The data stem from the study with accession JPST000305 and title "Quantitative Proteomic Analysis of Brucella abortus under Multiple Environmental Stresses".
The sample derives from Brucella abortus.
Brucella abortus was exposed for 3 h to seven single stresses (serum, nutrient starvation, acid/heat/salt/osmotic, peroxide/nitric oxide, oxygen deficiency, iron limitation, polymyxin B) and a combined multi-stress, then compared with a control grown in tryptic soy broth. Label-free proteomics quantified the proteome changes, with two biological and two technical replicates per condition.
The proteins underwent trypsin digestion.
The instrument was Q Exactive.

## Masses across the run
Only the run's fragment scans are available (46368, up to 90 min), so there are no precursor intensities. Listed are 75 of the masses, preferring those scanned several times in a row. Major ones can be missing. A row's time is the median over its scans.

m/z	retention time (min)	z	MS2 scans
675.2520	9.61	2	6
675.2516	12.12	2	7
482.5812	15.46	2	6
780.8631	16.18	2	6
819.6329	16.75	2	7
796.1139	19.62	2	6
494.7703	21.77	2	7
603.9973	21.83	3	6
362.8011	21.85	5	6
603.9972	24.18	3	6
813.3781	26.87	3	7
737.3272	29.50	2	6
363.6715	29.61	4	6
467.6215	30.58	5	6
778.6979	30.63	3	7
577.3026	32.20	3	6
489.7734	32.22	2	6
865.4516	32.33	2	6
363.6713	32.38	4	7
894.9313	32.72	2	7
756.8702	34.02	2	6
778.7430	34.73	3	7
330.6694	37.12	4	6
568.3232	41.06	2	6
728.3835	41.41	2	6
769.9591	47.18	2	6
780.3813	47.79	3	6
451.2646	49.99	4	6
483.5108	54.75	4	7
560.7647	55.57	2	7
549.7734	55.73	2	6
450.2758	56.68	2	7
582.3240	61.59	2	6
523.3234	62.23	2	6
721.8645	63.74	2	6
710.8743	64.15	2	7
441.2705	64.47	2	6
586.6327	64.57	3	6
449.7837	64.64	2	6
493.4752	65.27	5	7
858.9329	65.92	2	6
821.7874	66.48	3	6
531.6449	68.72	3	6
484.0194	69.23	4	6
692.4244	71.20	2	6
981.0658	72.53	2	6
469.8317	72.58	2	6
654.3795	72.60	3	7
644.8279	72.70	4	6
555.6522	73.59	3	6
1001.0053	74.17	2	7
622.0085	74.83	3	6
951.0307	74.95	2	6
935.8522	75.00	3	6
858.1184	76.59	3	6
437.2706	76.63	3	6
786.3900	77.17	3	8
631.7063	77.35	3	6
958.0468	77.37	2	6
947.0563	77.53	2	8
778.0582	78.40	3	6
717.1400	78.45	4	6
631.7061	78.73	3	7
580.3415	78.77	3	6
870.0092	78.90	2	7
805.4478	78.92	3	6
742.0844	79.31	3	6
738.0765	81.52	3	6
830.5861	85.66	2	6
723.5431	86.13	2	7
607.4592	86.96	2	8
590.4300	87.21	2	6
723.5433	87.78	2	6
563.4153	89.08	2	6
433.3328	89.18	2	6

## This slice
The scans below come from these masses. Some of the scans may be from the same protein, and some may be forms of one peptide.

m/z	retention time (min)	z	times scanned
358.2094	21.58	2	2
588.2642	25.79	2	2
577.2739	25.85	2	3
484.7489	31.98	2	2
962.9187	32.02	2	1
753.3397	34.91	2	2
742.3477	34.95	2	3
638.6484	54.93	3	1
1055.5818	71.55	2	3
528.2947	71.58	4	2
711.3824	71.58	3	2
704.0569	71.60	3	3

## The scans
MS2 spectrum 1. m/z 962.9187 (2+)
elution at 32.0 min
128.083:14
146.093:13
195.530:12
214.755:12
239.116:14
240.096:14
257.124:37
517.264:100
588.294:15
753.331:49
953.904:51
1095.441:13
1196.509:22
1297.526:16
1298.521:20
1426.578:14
Peaks accounted for: none made
Putative peptide: no peptide assigned

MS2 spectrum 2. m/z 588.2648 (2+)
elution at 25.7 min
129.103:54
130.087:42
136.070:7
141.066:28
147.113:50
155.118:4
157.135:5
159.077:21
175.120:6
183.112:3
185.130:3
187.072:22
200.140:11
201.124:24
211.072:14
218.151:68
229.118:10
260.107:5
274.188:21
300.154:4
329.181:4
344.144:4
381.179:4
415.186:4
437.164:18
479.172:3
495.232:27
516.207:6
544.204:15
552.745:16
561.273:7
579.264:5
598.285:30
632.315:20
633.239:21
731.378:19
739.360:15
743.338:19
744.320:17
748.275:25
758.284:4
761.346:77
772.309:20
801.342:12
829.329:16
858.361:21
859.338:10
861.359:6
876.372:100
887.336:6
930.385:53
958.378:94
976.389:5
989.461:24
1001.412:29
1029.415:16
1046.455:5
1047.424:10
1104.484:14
Peaks accounted for: none made
Putative peptide: unknown

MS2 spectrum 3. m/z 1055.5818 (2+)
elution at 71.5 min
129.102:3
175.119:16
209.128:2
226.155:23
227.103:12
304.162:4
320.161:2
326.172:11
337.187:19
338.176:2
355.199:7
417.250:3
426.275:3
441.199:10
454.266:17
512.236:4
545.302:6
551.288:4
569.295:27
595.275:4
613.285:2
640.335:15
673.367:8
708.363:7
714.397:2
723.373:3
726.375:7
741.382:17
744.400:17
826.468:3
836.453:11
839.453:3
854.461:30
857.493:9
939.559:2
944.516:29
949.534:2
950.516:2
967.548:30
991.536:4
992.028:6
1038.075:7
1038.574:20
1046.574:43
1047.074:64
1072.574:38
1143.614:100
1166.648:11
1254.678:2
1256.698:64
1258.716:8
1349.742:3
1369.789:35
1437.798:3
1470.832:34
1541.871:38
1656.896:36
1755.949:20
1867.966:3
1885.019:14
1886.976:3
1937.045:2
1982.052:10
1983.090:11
Peaks accounted for: 175.12 y1 +R, 304.16 y2 +E, 417.25 y3 +L, 545.30 y4 +Q, 673.37 y5 +Q, 744.40 y6 +A, 857.49 y7 +I, 944.52 y8 +S, 1072.57 y9 +Q, 1143.61 y10 +A, 1256.70 y11 +I, 1369.79 y12 +L, 1470.83 y13 +T, 1541.87 y14 +A, 1656.90 y15 +D, 1755.95 y16 +V, 1885.02 y17 +E, 1982.05 y18 +P, 991.54 y18++, 226.16 b2 +KP, 355.20 b3 +E, 454.27 b4 +V, 569.30 b5 +D, 640.34 b6 +A, 741.38 b7 +T, 854.46 b8 +L, 967.55 b9 +I, 1038.57 b10 +A, 1166.65 b11 +Q, 1437.80 b14 +SIA, 1867.97 y17-NH3, 209.13 b2-NH3, 337.19 b3-H2O, 338.18 b3-NH3, 551.29 b5-H2O, 723.37 b7-H2O, 836.45 b8-H2O, 949.53 b9-H2O, 950.52 b9-NH3, 1349.74 b13-NH3, 426.28 a4, 826.47 a8, 939.56 a9, 1046.57 p-H2O++, 1047.07 p-NH3++, 227.10 int PE, 326.17 int PEV, 441.20 int PEVD, 512.24 int PEVDA, 613.29 int PEVDAT
Putative peptide: KPEVDATLIAQSIAQQLER
Reliability: near certain, 99%
Source protein: Small ribosomal subunit protein uS3 (rpsC, Q57CR4)

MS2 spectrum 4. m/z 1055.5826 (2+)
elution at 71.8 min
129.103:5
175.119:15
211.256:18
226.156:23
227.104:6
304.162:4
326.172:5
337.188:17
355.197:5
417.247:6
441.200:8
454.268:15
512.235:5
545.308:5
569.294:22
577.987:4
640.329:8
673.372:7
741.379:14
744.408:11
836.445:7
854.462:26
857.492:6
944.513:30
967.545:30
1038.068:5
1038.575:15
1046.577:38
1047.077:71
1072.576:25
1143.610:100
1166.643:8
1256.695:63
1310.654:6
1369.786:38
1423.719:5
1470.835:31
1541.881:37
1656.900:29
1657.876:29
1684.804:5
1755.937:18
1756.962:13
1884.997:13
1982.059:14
The same precursor as scan 3 and at about the same time. Recurring here: that scan's y11, y12, y13, y14, y15, y16, y17 and y18.
Peaks accounted for: 175.12 y1 +R, 304.16 y2 +E, 417.25 y3 +L, 545.31 y4 +Q, 673.37 y5 +Q, 744.41 y6 +A, 857.49 y7 +I, 944.51 y8 +S, 1072.58 y9 +Q, 1143.61 y10 +A, 1256.70 y11 +I, 1369.79 y12 +L, 1470.84 y13 +T, 1541.88 y14 +A, 1656.90 y15 +D, 1755.94 y16 +V, 1885.00 y17 +E, 1982.06 y18 +P, 226.16 b2 +KP, 355.20 b3 +E, 454.27 b4 +V, 569.29 b5 +D, 640.33 b6 +A, 741.38 b7 +T, 854.46 b8 +L, 967.55 b9 +I, 1038.58 b10 +A, 1166.64 b11 +Q, 337.19 b3-H2O, 836.45 b8-H2O, 1046.58 p-H2O++, 1047.08 p-NH3++, 227.10 int PE, 326.17 int PEV, 441.20 int PEVD, 512.24 int PEVDA
Putative peptide: KPEVDATLIAQSIAQQLER
Reliability: near certain, 99%
Source protein: Small ribosomal subunit protein uS3 (rpsC, Q57CR4)

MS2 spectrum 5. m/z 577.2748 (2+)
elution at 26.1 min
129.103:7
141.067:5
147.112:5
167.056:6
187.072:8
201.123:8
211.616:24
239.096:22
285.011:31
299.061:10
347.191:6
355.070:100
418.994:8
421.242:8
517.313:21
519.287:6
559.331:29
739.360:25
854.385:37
Peaks accounted for: 147.11 y1 +K, 347.19 y3 +EA, 519.29 y5 +TA, 739.36 y7 +YG, 854.39 y8 +D, 187.07 b2 +AD, 129.10 y1-H2O, 201.12 y2-NH3
Putative peptide: ADIDYGTAEAK
Reliability: near certain, 99%
Source protein: Small ribosomal subunit protein uS3 (rpsC, Q57CR4)

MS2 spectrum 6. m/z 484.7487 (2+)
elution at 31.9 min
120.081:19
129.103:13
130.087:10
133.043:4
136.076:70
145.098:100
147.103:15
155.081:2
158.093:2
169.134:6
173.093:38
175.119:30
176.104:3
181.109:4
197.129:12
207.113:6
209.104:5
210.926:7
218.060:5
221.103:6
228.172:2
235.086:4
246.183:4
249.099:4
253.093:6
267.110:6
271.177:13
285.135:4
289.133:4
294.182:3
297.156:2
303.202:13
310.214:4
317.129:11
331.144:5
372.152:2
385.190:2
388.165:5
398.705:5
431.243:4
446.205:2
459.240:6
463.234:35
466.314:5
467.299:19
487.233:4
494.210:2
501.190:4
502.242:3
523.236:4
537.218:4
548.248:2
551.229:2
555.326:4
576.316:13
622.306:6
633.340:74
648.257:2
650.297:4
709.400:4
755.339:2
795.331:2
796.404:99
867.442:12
Peaks accounted for: 246.18 y2 +VK, 303.20 y3 +G, 463.23 y4 +C(+57.02), 576.32 y5 +I, 633.34 y6 +G, 796.40 y7 +Y, 398.71 y7++, 867.44 y8 +A, 173.09 b2 +TA, 129.10 y1-H2O, 130.09 y1-NH3, 228.17 y2-H2O, 446.21 y4-NH3, 155.08 b2-H2O, 145.10 a2, 218.06 int C(+57.02)G, 317.13 int C(+57.02)GV, 331.14 int GIC(+57.02), 388.17 int GIC(+57.02)G, 494.21 int YGIC(+57.02), 133.04 Imm-C(cam), 136.08 Imm-Y
Putative peptide: TAYGIC(+57.02)GVK
Reliability: near certain, 99%
Source protein: Small ribosomal subunit protein uS3 (rpsC, Q57CR4)

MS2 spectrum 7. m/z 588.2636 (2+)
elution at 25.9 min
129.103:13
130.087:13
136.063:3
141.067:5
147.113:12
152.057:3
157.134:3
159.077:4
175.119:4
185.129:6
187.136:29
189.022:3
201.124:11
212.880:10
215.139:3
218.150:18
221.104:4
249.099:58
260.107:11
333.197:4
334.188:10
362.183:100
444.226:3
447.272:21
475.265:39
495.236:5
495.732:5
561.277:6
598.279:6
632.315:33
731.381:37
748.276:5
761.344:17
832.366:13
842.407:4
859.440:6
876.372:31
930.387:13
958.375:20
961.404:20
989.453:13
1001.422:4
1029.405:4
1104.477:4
Compared with scan 5, the neutral mass is about 21.98 Da heavier. Recurring here: scan 5's y1. Moved by the same mass: scan 5's y7 to 761.34, y8 to 876.37.
Peaks accounted for: 147.11 y1 +K, 218.15 y2 +A, 598.28 y6, 761.34 y7 +Y, 876.37 y8 +D, 989.45 y9 +I, 495.24 y9++, 1104.48 y10 +D, 958.38 b9, 1029.41 b10 +A, 129.10 y1-H2O, 130.09 y1-NH3, 201.12 y2-NH3, 159.08 a2, 930.39 a9, 1001.42 a10
Putative peptide: ADIDYGTAEAK and a sodium ion in place of a proton (+21.982 Da), position not fixed by the fragments
Reliability: very likely, 90%
Source protein: Small ribosomal subunit protein uS3 (rpsC, Q57CR4)

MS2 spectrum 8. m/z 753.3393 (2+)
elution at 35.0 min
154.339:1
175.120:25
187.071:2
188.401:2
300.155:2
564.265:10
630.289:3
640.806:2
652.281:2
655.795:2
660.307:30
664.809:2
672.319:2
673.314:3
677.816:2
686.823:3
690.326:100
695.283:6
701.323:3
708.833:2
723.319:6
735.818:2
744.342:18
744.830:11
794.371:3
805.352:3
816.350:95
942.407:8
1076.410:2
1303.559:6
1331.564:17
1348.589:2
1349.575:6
Peaks accounted for: 175.12 y1 +R, 690.33 y6, 805.35 y7 +D, 942.41 y8 +H, 660.31 y11++ +ILE(+21.98), 187.07 b2 +GE, 300.16 b3 +I, 564.27 b5 +LE(+21.98), 701.32 b6 +H, 816.35 b7 +D, 1331.56 b12, 672.32 y6-H2O, 1076.41 y9-NH3, 1303.56 a12, 744.83 p-NH3++
Putative peptide: GEILEHDPMASER plus a sodium ion in place of a proton (+21.982 Da), site not determined
Reliability: very likely, 90%
Source protein: Small ribosomal subunit protein uS3 (rpsC, Q57CR4)

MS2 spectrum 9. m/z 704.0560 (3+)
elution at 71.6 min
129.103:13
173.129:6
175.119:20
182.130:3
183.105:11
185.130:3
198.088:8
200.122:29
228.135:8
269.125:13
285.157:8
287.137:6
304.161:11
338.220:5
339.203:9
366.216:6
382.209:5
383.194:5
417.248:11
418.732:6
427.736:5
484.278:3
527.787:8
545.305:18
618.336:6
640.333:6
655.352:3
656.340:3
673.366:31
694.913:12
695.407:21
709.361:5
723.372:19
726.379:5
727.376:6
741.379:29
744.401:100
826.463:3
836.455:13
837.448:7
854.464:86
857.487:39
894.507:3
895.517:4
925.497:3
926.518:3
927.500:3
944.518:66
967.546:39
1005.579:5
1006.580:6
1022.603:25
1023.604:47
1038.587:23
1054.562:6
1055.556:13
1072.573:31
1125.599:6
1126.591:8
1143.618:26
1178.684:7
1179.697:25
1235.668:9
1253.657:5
The same neutral mass as scan 3, in a different charge state and at about the same time. Shared peaks include that scan's y3, y4, y5, y6, y7, y8, y9 and y10.
Peaks accounted for: 175.12 y1 +R, 304.16 y2 +E, 417.25 y3 +L, 545.31 y4 +Q, 673.37 y5 +Q, 744.40 y6 +A, 857.49 y7 +I, 944.52 y8 +S, 1072.57 y9 +Q, 1143.62 y10 +A, 640.33 b6, 741.38 b7 +T, 854.46 b8 +L, 427.74 b8++, 967.55 b9 +I, 484.28 b9++, 1038.59 b10 +A, 287.14 y2-NH3, 200.12 y3-H2O++, 655.35 y5-H2O, 656.34 y5-NH3, 727.38 y6-NH3, 926.52 y8-H2O, 927.50 y8-NH3, 1054.56 y9-H2O, 1055.56 y9-NH3, 527.79 y9-H2O++, 1125.60 y10-H2O, 1126.59 y10-NH3, 723.37 b7-H2O, 836.46 b8-H2O, 837.45 b8-NH3, 418.73 b8-H2O++, 1235.67 b12-H2O, 618.34 b12-H2O++, 185.13 int IA
Putative peptide: KPEVDATLIAQSIAQQLER
Reliability: near certain, 99%
Source protein: Small ribosomal subunit protein uS3 (rpsC, Q57CR4)

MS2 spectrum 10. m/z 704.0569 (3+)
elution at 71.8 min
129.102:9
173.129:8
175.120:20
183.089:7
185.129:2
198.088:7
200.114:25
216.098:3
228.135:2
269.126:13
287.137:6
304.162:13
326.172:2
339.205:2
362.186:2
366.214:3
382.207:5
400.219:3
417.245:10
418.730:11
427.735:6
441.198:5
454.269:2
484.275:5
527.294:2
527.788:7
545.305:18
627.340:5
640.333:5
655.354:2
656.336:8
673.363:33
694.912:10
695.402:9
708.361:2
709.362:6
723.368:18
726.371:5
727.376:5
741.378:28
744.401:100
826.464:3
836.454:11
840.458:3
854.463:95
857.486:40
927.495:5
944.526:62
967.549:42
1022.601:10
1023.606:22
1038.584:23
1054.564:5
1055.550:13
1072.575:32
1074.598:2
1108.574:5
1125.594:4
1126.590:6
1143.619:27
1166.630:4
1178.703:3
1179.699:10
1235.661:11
Same neutral mass as scan 3, in a different charge state and at about the same time. The peaks in common include scan 3's y3, y4, y5, y6, y7, y8, y9 and y10.
Peaks accounted for: 175.12 y1 +R, 304.16 y2 +E, 417.25 y3 +L, 545.31 y4 +Q, 673.36 y5 +Q, 744.40 y6 +A, 857.49 y7 +I, 944.53 y8 +S, 1072.58 y9 +Q, 1143.62 y10 +A, 454.27 b4, 640.33 b6 +DA, 741.38 b7 +T, 854.46 b8 +L, 427.74 b8++, 967.55 b9 +I, 484.28 b9++, 1038.58 b10 +A, 627.34 b12++ +QS, 287.14 y2-NH3, 400.22 y3-NH3, 527.29 y4-H2O, 655.35 y5-H2O, 656.34 y5-NH3, 727.38 y6-NH3, 840.46 y7-NH3, 927.50 y8-NH3, 1054.56 y9-H2O, 1055.55 y9-NH3, 527.79 y9-H2O++, 1125.59 y10-H2O, 1126.59 y10-NH3, 723.37 b7-H2O, 362.19 b7-H2O++, 836.45 b8-H2O, 418.73 b8-H2O++, 1235.66 b12-H2O, 826.46 a8, 185.13 int IA, 198.09 int QS-H2O, 216.10 int QS, 326.17 int PEV, 441.20 int PEVD
Putative peptide: KPEVDATLIAQSIAQQLER
Reliability: near certain, 99%
Source protein: Small ribosomal subunit protein uS3 (rpsC, Q57CR4)

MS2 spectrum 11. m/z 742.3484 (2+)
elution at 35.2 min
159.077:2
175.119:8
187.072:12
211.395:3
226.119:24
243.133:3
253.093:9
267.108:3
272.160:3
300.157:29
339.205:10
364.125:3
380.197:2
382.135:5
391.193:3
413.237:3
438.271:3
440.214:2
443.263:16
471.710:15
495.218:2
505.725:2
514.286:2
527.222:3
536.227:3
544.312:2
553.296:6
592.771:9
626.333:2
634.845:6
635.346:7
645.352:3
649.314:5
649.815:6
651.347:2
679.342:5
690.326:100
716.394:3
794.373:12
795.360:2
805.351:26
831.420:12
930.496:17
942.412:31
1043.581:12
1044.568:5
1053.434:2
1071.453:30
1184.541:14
Against scan 8, the neutral mass is about 21.98 Da lighter. Shared peaks include that scan's b2, b3, y1, y6, y7 and y8. Moved by the same mass, divided by the ion's charge: scan 8's b6 to 679.34, b7 to 794.37, y11++ to 649.31.
Peaks accounted for: 175.12 y1 +R, 391.19 y3 +SE, 690.33 y6 +PMA, 805.35 y7 +D, 942.41 y8 +H, 471.71 y8++, 1071.45 y9 +E, 536.23 y9++, 1184.54 y10 +L, 592.77 y10++, 649.31 y11++ +I, 187.07 b2 +GE, 300.16 b3 +I, 413.24 b4 +L, 679.34 b6 +EH, 794.37 b7 +D, 1053.43 y9-H2O, 527.22 y9-H2O++, 159.08 a2, 272.16 a3, 651.35 a6, 243.13 int EI, 253.09 int HD, 267.11 int EH, 364.13 int EHD-H2O, 382.14 int EHD, 495.22 int LEHD, 649.82 y11++ M+1
Putative peptide: GEILEHDPMASER
Reliability: near certain, 99%
Source protein: Small ribosomal subunit protein uS3 (rpsC, Q57CR4)
Another precursor seems to contribute: VDPQIVDATTPAQK (2+), giving 440.21 b4, 443.26 y4, 544.31 y5, 553.30 b5, 716.39 y7, 831.42 y8, 930.50 y9, 1043.58 y10

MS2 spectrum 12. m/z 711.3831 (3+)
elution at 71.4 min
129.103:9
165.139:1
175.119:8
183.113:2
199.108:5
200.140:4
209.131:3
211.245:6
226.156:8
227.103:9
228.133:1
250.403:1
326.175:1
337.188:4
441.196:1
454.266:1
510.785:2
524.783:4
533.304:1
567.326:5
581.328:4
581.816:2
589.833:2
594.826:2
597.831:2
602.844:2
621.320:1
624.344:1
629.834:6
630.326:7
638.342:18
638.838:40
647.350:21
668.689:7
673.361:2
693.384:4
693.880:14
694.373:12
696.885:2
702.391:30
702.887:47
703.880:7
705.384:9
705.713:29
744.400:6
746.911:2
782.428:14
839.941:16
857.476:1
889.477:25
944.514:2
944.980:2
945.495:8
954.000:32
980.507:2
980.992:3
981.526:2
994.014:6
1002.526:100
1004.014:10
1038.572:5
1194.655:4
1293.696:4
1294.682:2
Peaks accounted for: none made
Putative peptide: no reliable match

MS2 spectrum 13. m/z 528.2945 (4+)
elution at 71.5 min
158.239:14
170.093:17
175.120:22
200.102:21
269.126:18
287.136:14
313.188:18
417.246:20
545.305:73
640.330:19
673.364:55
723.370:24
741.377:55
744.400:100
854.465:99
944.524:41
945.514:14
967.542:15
Same neutral mass as scan 10, in a different charge state and at about the same time. Shared peaks include scan 10's b8, b9, y1, y3, y4, y5, y6 and y8.
Peaks accounted for: 175.12 y1 +R, 417.25 y3 +LE, 545.31 y4 +Q, 673.36 y5 +Q, 744.40 y6 +A, 944.52 y8 +SI, 640.33 b6, 741.38 b7 +T, 854.47 b8 +L, 967.54 b9 +I, 287.14 y2-NH3, 723.37 b7-H2O, 200.10 int AQ, 313.19 int IAQ
Putative peptide: KPEVDATLIAQSIAQQLER
Reliability: near certain, 99%
Source protein: Small ribosomal subunit protein uS3 (rpsC, Q57CR4)

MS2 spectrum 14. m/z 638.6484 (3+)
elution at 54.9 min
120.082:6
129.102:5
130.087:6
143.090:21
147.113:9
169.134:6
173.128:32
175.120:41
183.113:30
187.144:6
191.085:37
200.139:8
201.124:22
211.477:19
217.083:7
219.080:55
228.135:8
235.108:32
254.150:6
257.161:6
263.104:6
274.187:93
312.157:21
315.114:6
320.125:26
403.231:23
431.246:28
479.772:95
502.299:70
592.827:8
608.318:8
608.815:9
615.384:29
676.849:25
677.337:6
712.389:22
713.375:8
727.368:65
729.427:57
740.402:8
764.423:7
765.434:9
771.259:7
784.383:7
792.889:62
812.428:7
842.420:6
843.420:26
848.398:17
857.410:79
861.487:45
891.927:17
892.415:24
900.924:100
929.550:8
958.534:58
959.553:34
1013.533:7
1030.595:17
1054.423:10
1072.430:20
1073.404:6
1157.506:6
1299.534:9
Peaks accounted for: 175.12 y1 +R, 274.19 y2 +V, 403.23 y3 +E, 502.30 y4 +V, 615.38 y5 +I, 729.43 y6 +N, 929.55 y8 +SL, 1030.60 y9 +T, 676.85 y12++ +NAD(+21.98), 727.37 y13++ +T, 792.89 y14++ +M, 857.41 y15++ +E, 900.92 y16++ +S, 201.12 b2 +LS, 1072.43 b10, 257.16 y2-NH3, 784.38 y14-NH3++, 848.40 y15-H2O++, 891.93 y16-H2O++, 892.42 y16-NH3++, 183.11 b2-H2O, 312.16 b3-H2O, 1054.42 b10-H2O, 173.13 a2, 200.14 int LN-CO, 217.08 int SE, 228.14 int LN
Putative peptide: LSEMTNADTSLNIVEVR plus a sodium ion in place of a proton (+21.982 Da), site not determined
Reliability: very likely, 90%
Source protein: Small ribosomal subunit protein uS3 (rpsC, Q57CR4)

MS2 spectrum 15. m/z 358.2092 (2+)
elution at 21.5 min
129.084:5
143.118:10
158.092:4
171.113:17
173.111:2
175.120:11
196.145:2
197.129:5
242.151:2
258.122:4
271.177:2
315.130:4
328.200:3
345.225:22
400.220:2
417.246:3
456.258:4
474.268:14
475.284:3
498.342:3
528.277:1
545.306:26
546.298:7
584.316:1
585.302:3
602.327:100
Peaks accounted for: 175.12 y1 +R, 345.23 y3 +GI, 474.27 y4 +E, 545.31 y5 +A, 602.33 y6 +G, 171.11 b2 +LG, 242.15 b3 +A, 158.09 y1-NH3, 271.18 y2-NH3, 328.20 y3-NH3, 456.26 y4-H2O, 528.28 y5-NH3, 584.32 y6-H2O, 585.30 y6-NH3, 143.12 a2, 315.13 int GAEG
Putative peptide: LGAEGIR
Reliability: near certain, 99%
Source protein: Small ribosomal subunit protein uS3 (rpsC, Q57CR4) (or a close relative)

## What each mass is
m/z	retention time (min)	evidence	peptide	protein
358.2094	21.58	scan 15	LGAEGIR	rpsC (or a close relative)
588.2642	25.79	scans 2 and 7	ADIDYGTAEAK and a sodium ion in place of a proton (+21.982 Da), position not fixed by the fragments	rpsC
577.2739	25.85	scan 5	ADIDYGTAEAK	rpsC
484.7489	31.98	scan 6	TAYGIC(+57.02)GVK	rpsC
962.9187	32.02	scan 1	unlabelled	-
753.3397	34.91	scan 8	GEILEHDPMASER with a sodium ion in place of a proton (+21.982 Da) (unlocalised)	rpsC
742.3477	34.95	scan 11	GEILEHDPMASER	rpsC
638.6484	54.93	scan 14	LSEMTNADTSLNIVEVR with a sodium ion in place of a proton (+21.982 Da); the site is not settled	rpsC
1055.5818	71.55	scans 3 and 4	KPEVDATLIAQSIAQQLER	rpsC
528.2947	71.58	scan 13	KPEVDATLIAQSIAQQLER	rpsC
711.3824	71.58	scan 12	unlabelled	-
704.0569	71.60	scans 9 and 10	KPEVDATLIAQSIAQQLER	rpsC

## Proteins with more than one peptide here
- Scans 3, 4, 5, 6, 7, 8, 9, 10, 11, 13, 14 and 15: 6 peptides of Small ribosomal subunit protein uS3 (rpsC, Q57CR4). These scans cover residues 91-126, 144-150, 180-199 and 205-217 of its 236 residues. 1 of the peptides could also come from a close relative.